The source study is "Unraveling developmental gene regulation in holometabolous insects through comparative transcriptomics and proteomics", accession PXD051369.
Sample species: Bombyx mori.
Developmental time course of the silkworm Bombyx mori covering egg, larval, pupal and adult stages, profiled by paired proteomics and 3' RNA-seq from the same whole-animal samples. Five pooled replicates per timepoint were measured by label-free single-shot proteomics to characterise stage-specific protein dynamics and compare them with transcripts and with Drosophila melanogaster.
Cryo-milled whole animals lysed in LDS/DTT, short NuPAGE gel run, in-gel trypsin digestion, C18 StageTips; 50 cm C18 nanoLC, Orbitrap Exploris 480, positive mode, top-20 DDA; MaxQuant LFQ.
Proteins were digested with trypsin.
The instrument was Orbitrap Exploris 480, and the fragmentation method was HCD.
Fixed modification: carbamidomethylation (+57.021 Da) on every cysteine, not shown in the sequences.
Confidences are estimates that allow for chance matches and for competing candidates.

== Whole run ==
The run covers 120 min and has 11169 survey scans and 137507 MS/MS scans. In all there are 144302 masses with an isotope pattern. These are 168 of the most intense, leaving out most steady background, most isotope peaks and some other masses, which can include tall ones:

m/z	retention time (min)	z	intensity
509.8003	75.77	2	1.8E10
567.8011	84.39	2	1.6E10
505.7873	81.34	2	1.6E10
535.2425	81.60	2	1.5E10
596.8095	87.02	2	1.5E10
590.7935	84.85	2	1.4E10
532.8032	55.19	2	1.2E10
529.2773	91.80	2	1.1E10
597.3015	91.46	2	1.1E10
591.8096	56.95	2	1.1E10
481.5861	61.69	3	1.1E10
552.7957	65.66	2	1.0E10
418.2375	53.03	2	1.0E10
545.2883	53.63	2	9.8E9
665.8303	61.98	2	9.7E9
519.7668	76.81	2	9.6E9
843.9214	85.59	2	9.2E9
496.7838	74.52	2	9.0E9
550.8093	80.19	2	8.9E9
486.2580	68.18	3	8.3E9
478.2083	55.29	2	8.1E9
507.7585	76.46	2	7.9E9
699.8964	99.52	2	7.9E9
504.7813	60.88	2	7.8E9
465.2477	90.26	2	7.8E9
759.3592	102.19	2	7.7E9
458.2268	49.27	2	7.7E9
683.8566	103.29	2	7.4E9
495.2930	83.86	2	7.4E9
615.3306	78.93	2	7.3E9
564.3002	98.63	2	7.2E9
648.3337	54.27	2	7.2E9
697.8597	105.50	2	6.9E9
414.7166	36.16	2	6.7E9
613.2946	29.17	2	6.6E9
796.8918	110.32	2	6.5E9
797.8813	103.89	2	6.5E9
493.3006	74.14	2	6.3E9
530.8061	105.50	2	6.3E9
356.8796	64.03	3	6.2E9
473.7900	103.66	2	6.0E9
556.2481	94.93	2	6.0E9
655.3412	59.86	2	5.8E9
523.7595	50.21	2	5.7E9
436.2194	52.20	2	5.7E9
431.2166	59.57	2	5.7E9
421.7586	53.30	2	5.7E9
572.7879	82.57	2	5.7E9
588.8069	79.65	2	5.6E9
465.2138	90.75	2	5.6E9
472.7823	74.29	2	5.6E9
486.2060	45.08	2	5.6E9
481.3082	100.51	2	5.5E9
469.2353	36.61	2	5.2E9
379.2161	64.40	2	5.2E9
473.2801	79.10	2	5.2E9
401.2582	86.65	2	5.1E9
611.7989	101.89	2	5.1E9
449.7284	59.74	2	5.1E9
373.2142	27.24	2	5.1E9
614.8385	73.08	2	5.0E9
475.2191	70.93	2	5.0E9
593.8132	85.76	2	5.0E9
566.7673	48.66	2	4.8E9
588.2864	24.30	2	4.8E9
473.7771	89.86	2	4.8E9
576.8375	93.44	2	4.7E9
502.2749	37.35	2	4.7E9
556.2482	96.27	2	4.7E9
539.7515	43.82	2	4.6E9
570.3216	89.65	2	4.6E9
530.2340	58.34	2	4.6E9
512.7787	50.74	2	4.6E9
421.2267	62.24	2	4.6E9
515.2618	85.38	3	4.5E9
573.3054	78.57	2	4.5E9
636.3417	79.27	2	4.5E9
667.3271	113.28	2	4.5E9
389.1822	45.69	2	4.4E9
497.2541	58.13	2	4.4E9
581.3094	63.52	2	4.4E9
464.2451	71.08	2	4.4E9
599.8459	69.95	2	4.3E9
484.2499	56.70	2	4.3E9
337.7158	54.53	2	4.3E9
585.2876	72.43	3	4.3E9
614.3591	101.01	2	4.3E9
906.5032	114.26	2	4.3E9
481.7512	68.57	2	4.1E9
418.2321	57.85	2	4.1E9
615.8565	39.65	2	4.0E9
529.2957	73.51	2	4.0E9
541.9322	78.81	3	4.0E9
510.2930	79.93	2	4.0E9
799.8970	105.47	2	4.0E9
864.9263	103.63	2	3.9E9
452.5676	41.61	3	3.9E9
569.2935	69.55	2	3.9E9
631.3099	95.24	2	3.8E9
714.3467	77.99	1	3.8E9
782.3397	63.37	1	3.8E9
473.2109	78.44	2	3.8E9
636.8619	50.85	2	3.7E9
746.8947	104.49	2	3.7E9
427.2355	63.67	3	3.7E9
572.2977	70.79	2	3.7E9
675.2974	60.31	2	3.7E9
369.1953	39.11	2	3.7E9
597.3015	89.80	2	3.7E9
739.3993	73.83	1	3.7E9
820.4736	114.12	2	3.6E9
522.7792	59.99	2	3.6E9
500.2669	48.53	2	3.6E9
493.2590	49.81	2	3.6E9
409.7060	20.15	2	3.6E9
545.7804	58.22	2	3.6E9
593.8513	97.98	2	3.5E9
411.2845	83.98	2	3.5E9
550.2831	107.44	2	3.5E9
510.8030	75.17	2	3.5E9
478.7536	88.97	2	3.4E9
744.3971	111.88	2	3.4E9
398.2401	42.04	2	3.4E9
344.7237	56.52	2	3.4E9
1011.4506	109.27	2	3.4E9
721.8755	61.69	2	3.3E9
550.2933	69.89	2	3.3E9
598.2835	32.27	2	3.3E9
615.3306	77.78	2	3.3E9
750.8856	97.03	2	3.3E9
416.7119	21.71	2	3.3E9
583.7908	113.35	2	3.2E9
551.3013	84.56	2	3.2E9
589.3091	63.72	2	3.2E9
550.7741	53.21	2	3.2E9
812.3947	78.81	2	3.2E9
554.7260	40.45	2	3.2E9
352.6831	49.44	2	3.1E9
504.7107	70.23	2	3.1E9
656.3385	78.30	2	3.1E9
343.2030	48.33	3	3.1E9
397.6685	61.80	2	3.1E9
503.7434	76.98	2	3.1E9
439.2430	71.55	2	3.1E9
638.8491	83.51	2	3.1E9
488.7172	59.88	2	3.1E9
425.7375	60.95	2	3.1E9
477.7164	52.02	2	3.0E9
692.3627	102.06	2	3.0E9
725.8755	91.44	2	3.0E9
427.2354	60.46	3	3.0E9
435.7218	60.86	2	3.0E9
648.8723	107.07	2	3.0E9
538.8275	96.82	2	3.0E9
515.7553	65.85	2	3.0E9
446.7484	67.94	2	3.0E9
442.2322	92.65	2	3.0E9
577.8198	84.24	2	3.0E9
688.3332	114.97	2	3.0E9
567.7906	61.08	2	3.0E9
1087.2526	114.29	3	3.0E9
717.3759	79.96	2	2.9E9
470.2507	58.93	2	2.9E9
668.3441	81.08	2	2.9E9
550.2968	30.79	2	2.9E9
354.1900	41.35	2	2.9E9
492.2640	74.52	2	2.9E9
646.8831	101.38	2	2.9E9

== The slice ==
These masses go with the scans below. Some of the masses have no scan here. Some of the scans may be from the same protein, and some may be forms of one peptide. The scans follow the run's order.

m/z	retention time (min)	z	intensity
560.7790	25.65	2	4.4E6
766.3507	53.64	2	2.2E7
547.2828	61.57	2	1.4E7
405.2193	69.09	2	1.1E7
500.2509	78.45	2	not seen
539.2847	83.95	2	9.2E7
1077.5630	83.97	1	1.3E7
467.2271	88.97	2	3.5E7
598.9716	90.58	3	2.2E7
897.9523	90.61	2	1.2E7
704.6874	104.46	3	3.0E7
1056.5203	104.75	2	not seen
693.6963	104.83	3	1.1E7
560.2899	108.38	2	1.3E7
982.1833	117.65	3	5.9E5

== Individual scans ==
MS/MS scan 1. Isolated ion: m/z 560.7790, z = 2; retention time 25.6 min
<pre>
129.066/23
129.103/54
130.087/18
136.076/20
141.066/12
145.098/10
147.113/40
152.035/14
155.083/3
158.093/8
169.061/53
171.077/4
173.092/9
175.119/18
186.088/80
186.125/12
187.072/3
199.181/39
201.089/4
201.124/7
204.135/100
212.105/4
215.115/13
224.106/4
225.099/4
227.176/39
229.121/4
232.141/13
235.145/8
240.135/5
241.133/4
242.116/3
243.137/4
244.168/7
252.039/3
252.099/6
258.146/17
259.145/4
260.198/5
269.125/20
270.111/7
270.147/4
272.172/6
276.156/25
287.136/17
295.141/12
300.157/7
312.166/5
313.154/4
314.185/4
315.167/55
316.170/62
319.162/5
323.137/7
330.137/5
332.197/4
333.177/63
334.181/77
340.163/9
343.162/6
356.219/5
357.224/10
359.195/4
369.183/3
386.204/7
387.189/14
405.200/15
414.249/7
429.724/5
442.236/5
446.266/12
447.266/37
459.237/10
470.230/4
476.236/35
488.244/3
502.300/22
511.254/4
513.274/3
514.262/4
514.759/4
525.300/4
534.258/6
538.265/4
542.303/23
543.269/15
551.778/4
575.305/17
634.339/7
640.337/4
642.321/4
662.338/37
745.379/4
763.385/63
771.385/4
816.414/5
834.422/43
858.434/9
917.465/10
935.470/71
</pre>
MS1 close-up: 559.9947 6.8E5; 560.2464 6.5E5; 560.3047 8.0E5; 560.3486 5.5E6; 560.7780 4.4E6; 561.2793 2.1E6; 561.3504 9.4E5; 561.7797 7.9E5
Likeliest peptide: GQTATSVAEEK (prob. 99%)
Marked peaks:
m/z 147.113: y(1)
m/z 276.156: y(2)
m/z 405.200: y(3)
m/z 476.236: y(4)
m/z 575.305: y(5)
m/z 662.338: y(6)
m/z 763.385: y(7)
m/z 834.422: y(8)
m/z 935.470: y(9)
m/z 186.088: b(2)
m/z 287.136: b(3)
m/z 129.103: y(1)-H2O
m/z 130.087: y(1)-NH3
m/z 258.146: y(2)-H2O
m/z 387.189: y(3)-H2O
m/z 745.379: y(7)-H2O
m/z 816.414: y(8)-H2O
m/z 917.465: y(9)-H2O
m/z 459.237: y(9)-H2O²⁺
m/z 169.061: b(2)-NH3
m/z 269.125: b(3)-H2O
m/z 270.111: b(3)-NH3
m/z 340.163: b(4)-H2O
m/z 158.093: a(2)
m/z 551.778: precursor-H2O²⁺
m/z 300.157: int(VAE)
m/z 359.195: int(ATSV)

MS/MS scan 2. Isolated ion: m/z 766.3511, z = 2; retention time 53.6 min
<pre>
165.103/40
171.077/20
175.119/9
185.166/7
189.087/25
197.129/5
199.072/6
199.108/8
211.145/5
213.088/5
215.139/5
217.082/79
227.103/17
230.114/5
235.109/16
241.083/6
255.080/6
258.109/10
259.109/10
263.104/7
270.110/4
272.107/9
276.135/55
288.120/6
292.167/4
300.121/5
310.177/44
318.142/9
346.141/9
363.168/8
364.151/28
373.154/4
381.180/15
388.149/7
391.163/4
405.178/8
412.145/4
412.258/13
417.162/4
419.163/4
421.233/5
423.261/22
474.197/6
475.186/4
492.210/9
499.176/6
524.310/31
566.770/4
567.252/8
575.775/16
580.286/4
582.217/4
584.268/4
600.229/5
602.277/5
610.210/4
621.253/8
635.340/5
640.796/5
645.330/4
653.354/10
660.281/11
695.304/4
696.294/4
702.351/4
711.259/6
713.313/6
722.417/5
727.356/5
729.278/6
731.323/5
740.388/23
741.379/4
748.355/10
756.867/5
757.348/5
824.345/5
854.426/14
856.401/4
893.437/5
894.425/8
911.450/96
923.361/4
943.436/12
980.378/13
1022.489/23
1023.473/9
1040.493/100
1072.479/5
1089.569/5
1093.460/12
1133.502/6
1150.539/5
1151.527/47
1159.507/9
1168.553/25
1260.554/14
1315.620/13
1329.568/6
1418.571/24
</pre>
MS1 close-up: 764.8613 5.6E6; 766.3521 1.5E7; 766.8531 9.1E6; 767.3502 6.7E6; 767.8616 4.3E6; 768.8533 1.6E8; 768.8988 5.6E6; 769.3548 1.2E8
Likeliest peptide: TDFQEGNSETLYK (prob. 99%)
Marked peaks:
m/z 310.177: y(2)
m/z 423.261: y(3)
m/z 524.310: y(4)
m/z 653.354: y(5)
m/z 740.388: y(6)
m/z 854.426: y(7)
m/z 911.450: y(8)
m/z 1040.493: y(9)
m/z 1168.553: y(10)
m/z 1315.620: y(11)
m/z 217.082: b(2)
m/z 364.151: b(3)
m/z 492.210: b(4)
m/z 621.253: b(5)
m/z 292.167: y(2)-H2O
m/z 635.340: y(5)-H2O
m/z 893.437: y(8)-H2O
m/z 894.425: y(8)-NH3
m/z 1022.489: y(9)-H2O
m/z 1023.473: y(9)-NH3
m/z 1150.539: y(10)-H2O
m/z 1151.527: y(10)-NH3
m/z 575.775: y(10)-H2O²⁺
m/z 199.072: b(2)-H2O
m/z 346.141: b(3)-H2O
m/z 474.197: b(4)-H2O
m/z 475.186: b(4)-NH3
m/z 189.087: a(2)
m/z 757.348: precursor-H2O²⁺
m/z 197.129: int(TL-H2O)
m/z 215.139: int(TL)
m/z 230.114: int(QE-CO)
m/z 235.109: int(DF-CO)
m/z 258.109: int(QE)
m/z 263.104: int(DF)
m/z 276.135: int(FQ)
m/z 388.149: int(EGNS)
m/z 391.163: int(DFQ)
m/z 405.178: int(FQE)
Probable co-eluting peptide: ICTSESEFGNAYR, 2+, precursor 767.34. Ions: y(1) 175.119, y(5) 580.286, y(6) 727.356, y(7) 856.401, y(8) 943.436, y(9) 1072.479, y(10) 1159.507, y(11) 1260.554

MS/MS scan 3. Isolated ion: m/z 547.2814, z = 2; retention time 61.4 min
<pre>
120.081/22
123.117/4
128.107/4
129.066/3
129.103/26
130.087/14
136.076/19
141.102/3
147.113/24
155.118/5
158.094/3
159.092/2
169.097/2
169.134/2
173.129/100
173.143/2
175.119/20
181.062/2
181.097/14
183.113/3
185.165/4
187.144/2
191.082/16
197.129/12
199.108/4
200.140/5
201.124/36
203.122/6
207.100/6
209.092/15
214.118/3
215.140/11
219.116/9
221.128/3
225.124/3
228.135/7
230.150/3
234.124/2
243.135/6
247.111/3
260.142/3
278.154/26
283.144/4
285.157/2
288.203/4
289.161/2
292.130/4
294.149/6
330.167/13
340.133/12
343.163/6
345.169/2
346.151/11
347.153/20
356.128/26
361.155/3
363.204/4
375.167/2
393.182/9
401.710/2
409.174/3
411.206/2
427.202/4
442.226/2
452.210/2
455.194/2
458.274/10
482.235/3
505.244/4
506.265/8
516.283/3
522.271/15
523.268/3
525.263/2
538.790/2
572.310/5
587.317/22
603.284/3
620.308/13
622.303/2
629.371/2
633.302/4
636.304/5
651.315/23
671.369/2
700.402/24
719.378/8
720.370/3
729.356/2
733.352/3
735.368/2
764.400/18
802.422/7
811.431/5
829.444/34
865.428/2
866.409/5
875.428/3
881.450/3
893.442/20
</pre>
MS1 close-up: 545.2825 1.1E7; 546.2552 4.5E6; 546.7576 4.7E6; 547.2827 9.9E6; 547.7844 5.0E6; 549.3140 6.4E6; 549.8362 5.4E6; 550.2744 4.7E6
Likeliest peptide: SLEIESM[+15.9949]IR (prob. 99%)
Marked peaks:
m/z 175.119: y(1)
m/z 288.203: y(2)
m/z 522.271: y(4)
m/z 651.315: y(5)
m/z 764.400: y(6)
m/z 893.442: y(7)
m/z 201.124: b(2)
m/z 330.167: b(3)
m/z 158.094: y(1)-NH3
m/z 458.274: y(4)-CH4SO
m/z 505.244: y(4)-NH3
m/z 587.317: y(5)-CH4SO
m/z 633.302: y(5)-H2O
m/z 700.402: y(6)-CH4SO
m/z 829.444: y(7)-CH4SO
m/z 875.428: y(7)-H2O
m/z 183.113: b(2)-H2O
m/z 173.129: a(2)

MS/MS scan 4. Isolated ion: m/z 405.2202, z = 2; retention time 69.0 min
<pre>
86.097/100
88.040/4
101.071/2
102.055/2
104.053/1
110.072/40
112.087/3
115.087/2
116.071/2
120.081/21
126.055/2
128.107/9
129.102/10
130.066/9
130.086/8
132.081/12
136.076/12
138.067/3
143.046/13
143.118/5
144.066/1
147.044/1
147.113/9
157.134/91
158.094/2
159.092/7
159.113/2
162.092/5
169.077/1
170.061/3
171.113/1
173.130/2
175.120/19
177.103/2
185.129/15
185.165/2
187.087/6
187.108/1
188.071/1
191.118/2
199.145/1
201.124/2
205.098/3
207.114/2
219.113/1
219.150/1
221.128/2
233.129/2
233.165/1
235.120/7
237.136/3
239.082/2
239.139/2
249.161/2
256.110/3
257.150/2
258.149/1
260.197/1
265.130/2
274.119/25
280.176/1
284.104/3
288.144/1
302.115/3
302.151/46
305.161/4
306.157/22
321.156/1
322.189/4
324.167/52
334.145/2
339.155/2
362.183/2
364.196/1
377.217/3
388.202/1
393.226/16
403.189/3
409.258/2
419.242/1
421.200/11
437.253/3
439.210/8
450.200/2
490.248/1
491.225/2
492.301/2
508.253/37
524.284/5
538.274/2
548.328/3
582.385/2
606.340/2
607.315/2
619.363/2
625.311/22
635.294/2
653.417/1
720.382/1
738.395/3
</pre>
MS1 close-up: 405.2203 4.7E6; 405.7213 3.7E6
Likeliest peptide: ALSVHPW (prob. 99%)
Marked peaks:
m/z 205.098: y(1)
m/z 302.151: y(2)
m/z 439.210: y(3)
m/z 538.274: y(4)
m/z 625.311: y(5)
m/z 738.395: y(6)
m/z 185.129: b(2)
m/z 187.087: y(1)-H2O
m/z 421.200: y(3)-H2O
m/z 720.382: y(6)-H2O
m/z 157.134: a(2)
m/z 159.113: int(SV-CO)
m/z 173.130: int(LS-CO)
m/z 187.108: int(SV)
m/z 201.124: int(LS)
m/z 235.120: int(HP)
m/z 237.136: int(VH)
m/z 306.157: int(SVH-H2O)
m/z 324.167: int(SVH)
m/z 437.253: int(LSVH)
m/z 86.097: imm. L/I
m/z 110.072: imm. H
m/z 159.092: imm. W

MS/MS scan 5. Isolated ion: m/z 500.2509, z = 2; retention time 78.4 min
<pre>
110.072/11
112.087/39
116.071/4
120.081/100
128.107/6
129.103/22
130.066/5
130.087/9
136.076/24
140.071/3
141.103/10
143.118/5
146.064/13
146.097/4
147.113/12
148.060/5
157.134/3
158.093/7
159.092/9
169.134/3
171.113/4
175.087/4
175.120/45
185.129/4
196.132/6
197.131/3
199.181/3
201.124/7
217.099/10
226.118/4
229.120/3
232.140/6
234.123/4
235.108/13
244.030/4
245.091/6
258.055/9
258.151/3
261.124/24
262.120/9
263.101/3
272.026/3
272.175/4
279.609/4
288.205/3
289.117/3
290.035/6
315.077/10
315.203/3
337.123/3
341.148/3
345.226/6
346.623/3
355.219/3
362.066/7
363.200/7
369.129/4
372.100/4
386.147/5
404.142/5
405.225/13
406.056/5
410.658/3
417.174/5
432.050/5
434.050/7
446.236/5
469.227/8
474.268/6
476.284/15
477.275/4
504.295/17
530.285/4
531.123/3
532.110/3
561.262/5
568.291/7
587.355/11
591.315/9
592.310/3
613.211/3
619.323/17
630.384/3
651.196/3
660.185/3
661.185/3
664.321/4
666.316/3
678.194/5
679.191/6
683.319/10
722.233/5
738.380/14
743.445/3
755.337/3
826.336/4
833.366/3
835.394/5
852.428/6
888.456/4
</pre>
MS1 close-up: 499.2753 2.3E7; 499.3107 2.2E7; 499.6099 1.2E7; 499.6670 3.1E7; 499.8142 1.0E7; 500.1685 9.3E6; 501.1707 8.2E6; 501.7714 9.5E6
Likeliest peptide: FNFDLSTR (prob. 99%)
Marked peaks:
m/z 175.120: y(1)
m/z 363.200: y(3)
m/z 476.284: y(4)
m/z 591.315: y(5)
m/z 738.380: y(6)
m/z 852.428: y(7)
m/z 262.120: b(2)
m/z 158.093: y(1)-NH3
m/z 835.394: y(7)-NH3
m/z 245.091: b(2)-NH3
m/z 234.123: a(2)
m/z 112.087: imm. R-NH3
m/z 120.081: imm. F

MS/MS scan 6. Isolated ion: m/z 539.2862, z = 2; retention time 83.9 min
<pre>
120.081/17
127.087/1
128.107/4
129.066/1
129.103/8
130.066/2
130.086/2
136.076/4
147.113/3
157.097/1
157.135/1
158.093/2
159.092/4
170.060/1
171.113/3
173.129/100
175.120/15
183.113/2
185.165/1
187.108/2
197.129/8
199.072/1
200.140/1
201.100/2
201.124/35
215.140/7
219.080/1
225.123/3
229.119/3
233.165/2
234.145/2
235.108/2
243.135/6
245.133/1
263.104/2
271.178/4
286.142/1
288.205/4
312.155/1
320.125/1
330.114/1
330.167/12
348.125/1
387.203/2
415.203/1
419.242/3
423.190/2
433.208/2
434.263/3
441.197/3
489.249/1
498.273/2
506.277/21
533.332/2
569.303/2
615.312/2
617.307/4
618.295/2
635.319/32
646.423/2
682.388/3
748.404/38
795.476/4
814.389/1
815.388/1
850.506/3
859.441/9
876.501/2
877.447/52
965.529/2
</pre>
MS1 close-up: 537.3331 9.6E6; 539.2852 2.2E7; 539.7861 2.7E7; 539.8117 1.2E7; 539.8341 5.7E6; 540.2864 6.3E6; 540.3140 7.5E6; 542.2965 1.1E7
Compared with scan 3, this peptide measures about 15.99 Da lighter. The peaks in common include that scan's b(2), b(3), y(1) and y(2). Moved by the same mass: that scan's y(4) to 506.277, y(5) to 635.319, y(6) to 748.404, y(7) to 877.447.
Likeliest peptide: SLEIESMIR (prob. 99%)
Marked peaks:
m/z 175.120: y(1)
m/z 288.205: y(2)
m/z 419.242: y(3)
m/z 506.277: y(4)
m/z 635.319: y(5)
m/z 748.404: y(6)
m/z 877.447: y(7)
m/z 201.124: b(2)
m/z 330.167: b(3)
m/z 158.093: y(1)-NH3
m/z 271.178: y(2)-NH3
m/z 489.249: y(4)-NH3
m/z 617.307: y(5)-H2O
m/z 618.295: y(5)-NH3
m/z 859.441: y(7)-H2O
m/z 183.113: b(2)-H2O
m/z 312.155: b(3)-H2O
m/z 173.129: a(2)
m/z 215.140: int(LE-CO)
m/z 219.080: int(SM)
m/z 225.123: int(LE-H2O)
m/z 243.135: int(LE)
m/z 245.133: int(MI)
m/z 330.114: int(ESM-H2O)
m/z 348.125: int(ESM)

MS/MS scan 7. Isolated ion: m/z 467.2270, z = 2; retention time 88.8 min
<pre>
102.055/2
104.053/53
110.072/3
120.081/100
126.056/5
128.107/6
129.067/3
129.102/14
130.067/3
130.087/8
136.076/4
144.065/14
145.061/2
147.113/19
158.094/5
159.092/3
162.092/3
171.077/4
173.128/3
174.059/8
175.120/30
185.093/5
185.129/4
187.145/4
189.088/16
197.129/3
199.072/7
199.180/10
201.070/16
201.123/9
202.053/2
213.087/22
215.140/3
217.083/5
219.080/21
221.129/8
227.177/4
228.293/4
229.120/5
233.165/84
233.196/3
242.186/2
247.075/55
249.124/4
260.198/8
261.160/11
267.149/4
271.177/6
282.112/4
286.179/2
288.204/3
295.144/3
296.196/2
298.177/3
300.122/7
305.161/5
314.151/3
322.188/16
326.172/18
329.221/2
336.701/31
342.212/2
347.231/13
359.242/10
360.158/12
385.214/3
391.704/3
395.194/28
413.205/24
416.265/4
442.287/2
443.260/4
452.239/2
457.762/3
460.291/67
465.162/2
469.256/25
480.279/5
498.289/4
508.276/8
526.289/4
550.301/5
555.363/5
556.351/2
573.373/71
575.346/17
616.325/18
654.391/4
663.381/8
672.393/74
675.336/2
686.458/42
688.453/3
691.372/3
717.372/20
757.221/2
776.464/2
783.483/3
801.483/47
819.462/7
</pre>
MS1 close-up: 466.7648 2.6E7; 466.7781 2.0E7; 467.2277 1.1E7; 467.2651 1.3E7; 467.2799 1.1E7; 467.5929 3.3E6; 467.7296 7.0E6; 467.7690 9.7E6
Likeliest peptide: DTTFFFR (prob. 85%); else other (prob. 15%)
Marked peaks:
m/z 175.120: y(1)
m/z 322.188: y(2)
m/z 469.256: y(3)
m/z 616.325: y(4)
m/z 717.372: y(5)
m/z 217.083: b(2)
m/z 158.094: y(1)-NH3
m/z 305.161: y(2)-NH3
m/z 199.072: b(2)-H2O
m/z 300.122: b(3)-H2O
m/z 189.088: a(2)
m/z 120.081: imm. F
Probable co-eluting peptide: MDILTAIR, 2+, precursor 466.76. Ions: b(2) 247.075, y(2) 288.204, y(3) 359.242, b(3) 360.158, y(4) 460.291, y(5) 573.373, y(6) 686.458, y(7) 801.483

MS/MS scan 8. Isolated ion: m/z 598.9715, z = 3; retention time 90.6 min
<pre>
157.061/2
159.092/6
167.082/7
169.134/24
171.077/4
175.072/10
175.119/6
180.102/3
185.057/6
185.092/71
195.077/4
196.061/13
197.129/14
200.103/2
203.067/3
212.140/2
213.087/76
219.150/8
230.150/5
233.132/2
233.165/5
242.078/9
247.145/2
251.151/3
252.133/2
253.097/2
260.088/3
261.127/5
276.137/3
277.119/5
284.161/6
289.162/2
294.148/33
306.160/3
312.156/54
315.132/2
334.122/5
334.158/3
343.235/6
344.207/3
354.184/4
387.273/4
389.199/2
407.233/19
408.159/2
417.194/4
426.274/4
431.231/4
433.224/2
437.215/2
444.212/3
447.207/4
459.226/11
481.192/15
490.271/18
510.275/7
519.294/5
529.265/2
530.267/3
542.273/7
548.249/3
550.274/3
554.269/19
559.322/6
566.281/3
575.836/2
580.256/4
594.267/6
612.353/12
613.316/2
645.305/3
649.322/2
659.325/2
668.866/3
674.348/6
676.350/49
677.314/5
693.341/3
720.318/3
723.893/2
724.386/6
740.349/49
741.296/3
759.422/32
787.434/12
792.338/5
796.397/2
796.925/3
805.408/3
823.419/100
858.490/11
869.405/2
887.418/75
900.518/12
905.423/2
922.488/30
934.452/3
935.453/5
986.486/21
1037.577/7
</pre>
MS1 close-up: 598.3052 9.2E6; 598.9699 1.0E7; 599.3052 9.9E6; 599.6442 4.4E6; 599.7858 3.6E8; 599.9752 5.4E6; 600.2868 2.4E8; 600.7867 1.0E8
Likeliest peptide: DSGAQADIHLLDGDLVR (prob. 90%)
Marked peaks:
m/z 175.119: y(1)
m/z 387.273: y(3)
m/z 559.322: y(5)
m/z 674.348: y(6)
m/z 787.434: y(7)
m/z 900.518: y(8)
m/z 1037.577: y(9)
m/z 519.294: y(9)²⁺
m/z 575.836: y(10)²⁺
m/z 668.866: y(12)²⁺
m/z 796.925: y(15)²⁺
m/z 203.067: b(2)
m/z 260.088: b(3)
m/z 723.893: y(13)-H2O²⁺
m/z 724.386: y(13)-NH3²⁺
m/z 185.057: b(2)-H2O
m/z 242.078: b(3)-H2O
m/z 175.072: a(2)
Probable co-eluting peptide: DPVFWM[+15.9949]IM[+15.9949]K, 2+, precursor 599.79. Ions: b(2) 213.087, y(2) 294.148, b(3) 312.156, y(3) 407.233, b(4) 459.226, y(4) 554.269, b(5) 645.305, y(5) 740.349, b(6) 792.338, y(6) 887.418, b(7) 905.423, y(7) 986.486

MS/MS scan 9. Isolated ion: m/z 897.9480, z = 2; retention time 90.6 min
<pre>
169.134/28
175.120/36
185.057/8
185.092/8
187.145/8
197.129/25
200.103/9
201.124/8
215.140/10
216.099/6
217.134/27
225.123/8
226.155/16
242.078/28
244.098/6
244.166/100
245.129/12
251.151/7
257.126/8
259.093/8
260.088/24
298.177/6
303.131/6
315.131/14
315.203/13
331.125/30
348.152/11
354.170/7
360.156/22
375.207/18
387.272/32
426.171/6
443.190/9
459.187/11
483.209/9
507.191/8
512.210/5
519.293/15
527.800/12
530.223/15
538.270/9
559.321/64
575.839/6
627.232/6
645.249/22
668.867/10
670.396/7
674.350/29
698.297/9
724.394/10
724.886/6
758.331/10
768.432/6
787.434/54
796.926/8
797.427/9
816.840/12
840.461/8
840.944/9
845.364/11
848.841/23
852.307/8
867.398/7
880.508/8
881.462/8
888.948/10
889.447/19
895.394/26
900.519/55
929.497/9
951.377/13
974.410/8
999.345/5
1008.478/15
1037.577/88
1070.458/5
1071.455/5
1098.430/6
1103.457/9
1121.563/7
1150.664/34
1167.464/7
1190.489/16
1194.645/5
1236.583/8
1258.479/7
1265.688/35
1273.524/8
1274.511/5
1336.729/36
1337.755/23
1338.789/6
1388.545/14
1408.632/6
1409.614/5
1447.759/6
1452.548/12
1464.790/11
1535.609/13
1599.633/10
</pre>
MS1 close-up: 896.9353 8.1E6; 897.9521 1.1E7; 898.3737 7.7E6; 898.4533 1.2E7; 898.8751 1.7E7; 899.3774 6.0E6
Same neutral mass as scan 8, in a different charge state and at about the same time. The peaks in common include that scan's y(6), y(7), y(8), y(9), y(9)²⁺, y(10)²⁺, y(12)²⁺ and y(15)²⁺.
Likeliest peptide: DSGAQADIHLLDGDLVR (prob. 90%)
Marked peaks:
m/z 175.120: y(1)
m/z 387.272: y(3)
m/z 559.321: y(5)
m/z 674.350: y(6)
m/z 787.434: y(7)
m/z 900.519: y(8)
m/z 1037.577: y(9)
m/z 519.293: y(9)²⁺
m/z 1150.664: y(10)
m/z 575.839: y(10)²⁺
m/z 1265.688: y(11)
m/z 1336.729: y(12)
m/z 668.867: y(12)²⁺
m/z 1464.790: y(13)
m/z 796.926: y(15)²⁺
m/z 260.088: b(3)
m/z 331.125: b(4)
m/z 459.187: b(5)
m/z 530.223: b(6)
m/z 645.249: b(7)
m/z 758.331: b(8)
m/z 895.394: b(9)
m/z 1008.478: b(10)
m/z 1121.563: b(11)
m/z 1236.583: b(12)
m/z 1408.632: b(14)
m/z 1447.759: y(13)-NH3
m/z 185.057: b(2)-H2O
m/z 242.078: b(3)-H2O
m/z 512.210: b(6)-H2O
m/z 303.131: a(4)
m/z 867.398: a(9)
m/z 888.948: precursor-H2O²⁺
m/z 889.447: precursor-NH3²⁺
m/z 200.103: int(AQ)
m/z 216.099: int(SGA)
m/z 251.151: int(IH)
m/z 257.126: int(GAQ)
m/z 315.131: int(QAD)
m/z 797.427: y(15)²⁺ iso1
Probable co-eluting peptide: VPFDM[+15.9949]SEEFCYMPK, 2+, precursor 898.38. Ions: b(2) 197.129, y(2) 244.166, y(3) 375.207, y(4) 538.270, y(5) 698.297, b(8) 951.377, y(7) 974.410, y(8) 1103.457, y(9) 1190.489, b(10) 1258.479, y(11) 1452.548

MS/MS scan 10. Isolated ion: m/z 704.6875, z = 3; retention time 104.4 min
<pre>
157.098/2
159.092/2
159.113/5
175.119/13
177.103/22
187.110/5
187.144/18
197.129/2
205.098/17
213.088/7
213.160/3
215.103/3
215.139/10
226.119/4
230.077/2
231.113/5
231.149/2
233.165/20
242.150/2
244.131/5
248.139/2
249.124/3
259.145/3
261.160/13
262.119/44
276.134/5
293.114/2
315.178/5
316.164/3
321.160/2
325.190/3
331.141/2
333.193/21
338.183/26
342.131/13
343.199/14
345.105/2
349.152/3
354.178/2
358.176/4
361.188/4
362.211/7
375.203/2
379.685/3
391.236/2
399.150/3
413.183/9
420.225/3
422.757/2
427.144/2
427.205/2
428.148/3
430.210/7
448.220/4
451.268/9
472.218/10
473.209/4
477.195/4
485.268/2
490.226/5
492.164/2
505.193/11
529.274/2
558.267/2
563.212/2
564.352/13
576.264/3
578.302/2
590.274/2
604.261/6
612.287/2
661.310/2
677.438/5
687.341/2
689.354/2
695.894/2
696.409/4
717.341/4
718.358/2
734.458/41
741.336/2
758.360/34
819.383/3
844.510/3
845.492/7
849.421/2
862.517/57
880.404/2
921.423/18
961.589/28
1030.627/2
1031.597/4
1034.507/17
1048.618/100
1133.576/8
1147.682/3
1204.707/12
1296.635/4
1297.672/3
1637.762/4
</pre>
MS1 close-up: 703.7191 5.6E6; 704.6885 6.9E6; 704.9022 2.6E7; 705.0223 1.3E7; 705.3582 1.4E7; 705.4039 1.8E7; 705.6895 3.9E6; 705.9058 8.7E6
Likeliest peptide: IFTLPDEYVLYPAHDYR (prob. 99%)
Marked peaks:
m/z 175.119: y(1)
m/z 338.183: y(2)
m/z 590.274: y(4)
m/z 661.310: y(5)
m/z 758.360: y(6)
m/z 379.685: y(6)²⁺
m/z 921.423: y(7)
m/z 1034.507: y(8)
m/z 1133.576: y(9)
m/z 1296.635: y(10)
m/z 1637.762: y(13)
m/z 819.383: y(13)²⁺
m/z 261.160: b(2)
m/z 362.211: b(3)
m/z 321.160: y(2)-NH3
m/z 741.336: y(6)-NH3
m/z 233.165: a(2)
m/z 342.131: int(PDE)
m/z 505.193: int(PDEY)
m/z 604.261: int(PDEYV)
Probable co-eluting peptide: GFGVSVQGIIIYR, 2+, precursor 704.90. Ions: b(2) 205.098, b(3) 262.119, b(4) 361.188, b(5) 448.220, y(3) 451.268, y(4) 564.352, y(5) 677.438, y(6) 734.458, y(7) 862.517, y(8) 961.589, y(9) 1048.618, y(10) 1147.682, y(11) 1204.707

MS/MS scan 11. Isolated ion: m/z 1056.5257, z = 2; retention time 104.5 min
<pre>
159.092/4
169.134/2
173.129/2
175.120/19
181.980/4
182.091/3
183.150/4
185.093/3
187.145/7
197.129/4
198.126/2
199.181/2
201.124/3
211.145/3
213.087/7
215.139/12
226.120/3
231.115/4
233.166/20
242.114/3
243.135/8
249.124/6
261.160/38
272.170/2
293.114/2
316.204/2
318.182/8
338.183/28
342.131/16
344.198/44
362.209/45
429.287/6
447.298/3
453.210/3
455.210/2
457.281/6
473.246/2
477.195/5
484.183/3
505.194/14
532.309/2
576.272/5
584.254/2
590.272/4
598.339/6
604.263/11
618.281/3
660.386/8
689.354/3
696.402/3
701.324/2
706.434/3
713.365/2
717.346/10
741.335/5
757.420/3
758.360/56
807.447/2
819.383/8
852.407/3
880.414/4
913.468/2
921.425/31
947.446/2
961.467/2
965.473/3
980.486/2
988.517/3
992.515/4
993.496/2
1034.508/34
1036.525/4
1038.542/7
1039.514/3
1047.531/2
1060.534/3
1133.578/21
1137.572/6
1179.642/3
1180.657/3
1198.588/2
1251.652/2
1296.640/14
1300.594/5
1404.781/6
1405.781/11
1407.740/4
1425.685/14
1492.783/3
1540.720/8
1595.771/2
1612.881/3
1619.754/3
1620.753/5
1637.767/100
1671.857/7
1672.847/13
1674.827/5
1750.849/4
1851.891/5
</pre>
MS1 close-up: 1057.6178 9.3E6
The same neutral mass as scan 10, at another charge and at about the same time. Shared peaks include that scan's y(4), y(6), y(7), y(8), y(9), y(10), y(13) and y(13)²⁺.
Likeliest peptide: IFTLPDEYVLYPAHDYR (prob. 99%)
Marked peaks:
m/z 175.120: y(1)
m/z 338.183: y(2)
m/z 453.210: y(3)
m/z 590.272: y(4)
m/z 758.360: y(6)
m/z 921.425: y(7)
m/z 1034.508: y(8)
m/z 1133.578: y(9)
m/z 1296.640: y(10)
m/z 1425.685: y(11)
m/z 1540.720: y(12)
m/z 1637.767: y(13)
m/z 819.383: y(13)²⁺
m/z 1750.849: y(14)
m/z 1851.891: y(15)
m/z 261.160: b(2)
m/z 362.209: b(3)
m/z 741.335: y(6)-NH3
m/z 1619.754: y(13)-H2O
m/z 1620.753: y(13)-NH3
m/z 344.198: b(3)-H2O
m/z 457.281: b(4)-H2O
m/z 961.467: b(8)-H2O
m/z 1060.534: b(9)-H2O
m/z 233.166: a(2)
m/z 1047.531: precursor-H2O²⁺
m/z 183.150: int(LP-CO)
m/z 185.093: int(PD-CO)
m/z 187.145: int(TL-CO)
m/z 197.129: int(TL-H2O)
m/z 211.145: int(LP)
m/z 213.087: int(PD)
m/z 215.139: int(TL)
m/z 231.115: int(FT-H2O)
m/z 249.124: int(FT)
m/z 293.114: int(EY)
m/z 342.131: int(PDE)
m/z 505.194: int(PDEY)
m/z 604.263: int(PDEYV)
m/z 717.346: int(PDEYVL)

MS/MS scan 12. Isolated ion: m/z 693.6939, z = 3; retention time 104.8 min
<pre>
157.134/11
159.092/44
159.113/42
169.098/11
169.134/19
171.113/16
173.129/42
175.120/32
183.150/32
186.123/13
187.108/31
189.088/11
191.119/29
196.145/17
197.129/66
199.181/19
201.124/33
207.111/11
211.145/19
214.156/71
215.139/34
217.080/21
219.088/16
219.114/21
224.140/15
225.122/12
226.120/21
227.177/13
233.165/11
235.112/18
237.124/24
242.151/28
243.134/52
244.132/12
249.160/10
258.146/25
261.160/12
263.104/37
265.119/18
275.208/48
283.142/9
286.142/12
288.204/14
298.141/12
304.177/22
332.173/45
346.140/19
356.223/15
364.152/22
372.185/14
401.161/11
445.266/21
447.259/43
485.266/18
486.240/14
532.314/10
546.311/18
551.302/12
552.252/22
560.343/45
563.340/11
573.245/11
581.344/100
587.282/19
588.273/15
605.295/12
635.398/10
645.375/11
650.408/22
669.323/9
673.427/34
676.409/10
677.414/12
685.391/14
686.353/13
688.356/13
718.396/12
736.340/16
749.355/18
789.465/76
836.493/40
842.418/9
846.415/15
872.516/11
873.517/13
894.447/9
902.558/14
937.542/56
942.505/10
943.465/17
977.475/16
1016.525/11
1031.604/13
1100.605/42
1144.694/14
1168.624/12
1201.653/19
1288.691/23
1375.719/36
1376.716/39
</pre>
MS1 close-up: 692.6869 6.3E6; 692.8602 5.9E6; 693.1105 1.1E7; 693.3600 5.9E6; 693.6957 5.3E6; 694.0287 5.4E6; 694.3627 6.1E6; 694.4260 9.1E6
Likeliest peptide: QLFDTVSSTYTYLLGDKK (prob. 99%)
Marked peaks:
m/z 275.208: y(2)
m/z 447.259: y(4)
m/z 560.343: y(5)
m/z 673.427: y(6)
m/z 836.493: y(7)
m/z 937.542: y(8)
m/z 1100.605: y(9)
m/z 1201.653: y(10)
m/z 1288.691: y(11)
m/z 1375.719: y(12)
m/z 688.356: y(12)²⁺
m/z 242.151: b(2)
m/z 605.295: b(5)
m/z 187.108: y(3)-NH3²⁺
m/z 224.140: b(2)-H2O
m/z 225.122: b(2)-NH3
m/z 486.240: b(4)-H2O
m/z 587.282: b(5)-H2O
m/z 588.273: b(5)-NH3
m/z 686.353: b(6)-H2O
m/z 214.156: a(2)
m/z 286.142: int(LGD)
m/z 346.140: int(FDT-H2O)
m/z 364.152: int(FDT)
m/z 1376.716: y(12) iso1

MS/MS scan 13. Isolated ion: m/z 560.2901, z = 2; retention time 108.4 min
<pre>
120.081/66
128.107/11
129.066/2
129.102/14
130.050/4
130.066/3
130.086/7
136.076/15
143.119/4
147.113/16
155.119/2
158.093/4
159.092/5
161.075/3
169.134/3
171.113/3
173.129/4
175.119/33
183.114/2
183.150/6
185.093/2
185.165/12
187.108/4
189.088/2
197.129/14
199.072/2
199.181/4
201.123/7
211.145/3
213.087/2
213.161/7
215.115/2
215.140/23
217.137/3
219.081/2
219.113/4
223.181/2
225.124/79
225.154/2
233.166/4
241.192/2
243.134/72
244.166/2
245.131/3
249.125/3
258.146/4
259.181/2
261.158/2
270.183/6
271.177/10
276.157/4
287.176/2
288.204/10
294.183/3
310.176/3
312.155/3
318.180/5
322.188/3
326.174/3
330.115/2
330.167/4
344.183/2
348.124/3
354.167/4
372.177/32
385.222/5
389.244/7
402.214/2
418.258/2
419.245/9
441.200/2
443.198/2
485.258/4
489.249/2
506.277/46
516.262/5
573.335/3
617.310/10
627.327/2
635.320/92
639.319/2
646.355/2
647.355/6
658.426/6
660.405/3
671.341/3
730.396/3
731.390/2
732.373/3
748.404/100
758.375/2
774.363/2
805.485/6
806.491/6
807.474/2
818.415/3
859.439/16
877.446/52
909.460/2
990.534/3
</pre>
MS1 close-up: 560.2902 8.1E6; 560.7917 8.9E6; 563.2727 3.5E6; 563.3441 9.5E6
Compared with scan 6, the neutral mass is about 42.01 Da heavier. Shared peaks include scan 6's y(1), y(2), y(3), y(4), y(5), y(6) and y(7). Shifted by that mass: that scan's b(2) to 243.134, b(3) to 372.177.
Likeliest peptide: [+42.0106]-SLEIESMIR (prob. 99%)
Marked peaks:
m/z 175.119: y(1)
m/z 288.204: y(2)
m/z 419.245: y(3)
m/z 506.277: y(4)
m/z 635.320: y(5)
m/z 748.404: y(6)
m/z 877.446: y(7)
m/z 990.534: y(8)
m/z 130.050: b(1)
m/z 243.134: b(2)
m/z 372.177: b(3)
m/z 485.258: b(4)
m/z 158.093: y(1)-NH3
m/z 271.177: y(2)-NH3
m/z 402.214: y(3)-NH3
m/z 489.249: y(4)-NH3
m/z 245.131: y(4)-NH3²⁺
m/z 617.310: y(5)-H2O
m/z 730.396: y(6)-H2O
m/z 859.439: y(7)-H2O
m/z 225.124: b(2)-H2O
m/z 354.167: b(3)-H2O
m/z 215.140: a(2)
m/z 344.183: a(3)
m/z 219.081: int(SM)
m/z 312.155: int(IES-H2O)
m/z 330.115: int(ESM-H2O)
m/z 330.167: int(IES)
m/z 348.124: int(ESM)

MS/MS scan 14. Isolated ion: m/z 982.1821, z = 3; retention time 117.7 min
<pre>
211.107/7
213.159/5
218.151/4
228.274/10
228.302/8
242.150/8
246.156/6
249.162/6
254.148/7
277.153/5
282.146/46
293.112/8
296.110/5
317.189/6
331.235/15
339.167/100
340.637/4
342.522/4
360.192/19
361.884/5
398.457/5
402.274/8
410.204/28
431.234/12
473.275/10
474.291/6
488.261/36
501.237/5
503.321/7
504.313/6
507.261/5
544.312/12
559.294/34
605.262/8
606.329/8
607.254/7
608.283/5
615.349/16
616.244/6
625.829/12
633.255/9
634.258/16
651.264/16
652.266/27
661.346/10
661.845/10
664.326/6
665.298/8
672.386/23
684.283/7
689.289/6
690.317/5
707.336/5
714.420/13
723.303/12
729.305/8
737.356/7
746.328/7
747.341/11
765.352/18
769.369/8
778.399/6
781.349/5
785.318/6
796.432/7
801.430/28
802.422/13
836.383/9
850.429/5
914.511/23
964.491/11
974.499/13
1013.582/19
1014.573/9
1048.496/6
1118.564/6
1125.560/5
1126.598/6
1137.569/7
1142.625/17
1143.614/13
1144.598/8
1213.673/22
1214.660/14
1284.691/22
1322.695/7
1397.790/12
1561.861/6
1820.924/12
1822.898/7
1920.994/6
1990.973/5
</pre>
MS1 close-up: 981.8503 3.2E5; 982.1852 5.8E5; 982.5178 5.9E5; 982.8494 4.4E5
Likeliest peptide: not identified

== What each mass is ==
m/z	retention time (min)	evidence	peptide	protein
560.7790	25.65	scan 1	GQTATSVAEEK	Persulfide dioxygenase ETHE1, mitochondrial (A0A8R2ALV0)
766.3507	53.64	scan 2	TDFQEGNSETLYK	Persulfide dioxygenase ETHE1, mitochondrial (A0A8R2ALV0)
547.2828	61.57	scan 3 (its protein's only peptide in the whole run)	SLEIESM[+15.9949]IR	Dolichyl-diphosphooligosaccharide-protein glycosyltransferase subunit TMEM258 (A0A8R2LUY7) (rests on one peptide)
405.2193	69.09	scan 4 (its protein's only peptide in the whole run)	ALSVHPW	BmorCPH15 (rests on one peptide)
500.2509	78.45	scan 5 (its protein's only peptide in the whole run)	FNFDLSTR	SET domain-containing protein (A0A8R2DP51) (rests on one peptide)
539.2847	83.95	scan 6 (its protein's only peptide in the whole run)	SLEIESMIR	Dolichyl-diphosphooligosaccharide-protein glycosyltransferase subunit TMEM258 (A0A8R2LUY7) (rests on one peptide)
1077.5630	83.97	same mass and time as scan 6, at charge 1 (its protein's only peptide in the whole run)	SLEIESMIR	Dolichyl-diphosphooligosaccharide-protein glycosyltransferase subunit TMEM258 (A0A8R2LUY7) (rests on one peptide)
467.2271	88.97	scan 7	DTTFFFR	Persulfide dioxygenase ETHE1, mitochondrial (A0A8R2ALV0)
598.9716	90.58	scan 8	DSGAQADIHLLDGDLVR	Persulfide dioxygenase ETHE1, mitochondrial (A0A8R2ALV0)
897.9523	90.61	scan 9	DSGAQADIHLLDGDLVR	Persulfide dioxygenase ETHE1, mitochondrial (A0A8R2ALV0)
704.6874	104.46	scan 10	IFTLPDEYVLYPAHDYR	Persulfide dioxygenase ETHE1, mitochondrial (A0A8R2ALV0)
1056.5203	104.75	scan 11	IFTLPDEYVLYPAHDYR	Persulfide dioxygenase ETHE1, mitochondrial (A0A8R2ALV0)
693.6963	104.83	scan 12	QLFDTVSSTYTYLLGDKK	Persulfide dioxygenase ETHE1, mitochondrial (A0A8R2ALV0)
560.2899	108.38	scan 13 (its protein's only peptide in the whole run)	[+42.0106]-SLEIESMIR	Dolichyl-diphosphooligosaccharide-protein glycosyltransferase subunit TMEM258 (A0A8R2LUY7) (rests on one peptide)
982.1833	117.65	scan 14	unknown	-

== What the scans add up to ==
- Scans 1, 2, 7, 8, 9, 10, 11 and 12: 6 peptides of Persulfide dioxygenase ETHE1, mitochondrial (A0A8R2ALV0). These scans cover residues 34-58, 119-135, 178-190 and 196-223 of its 264 residues.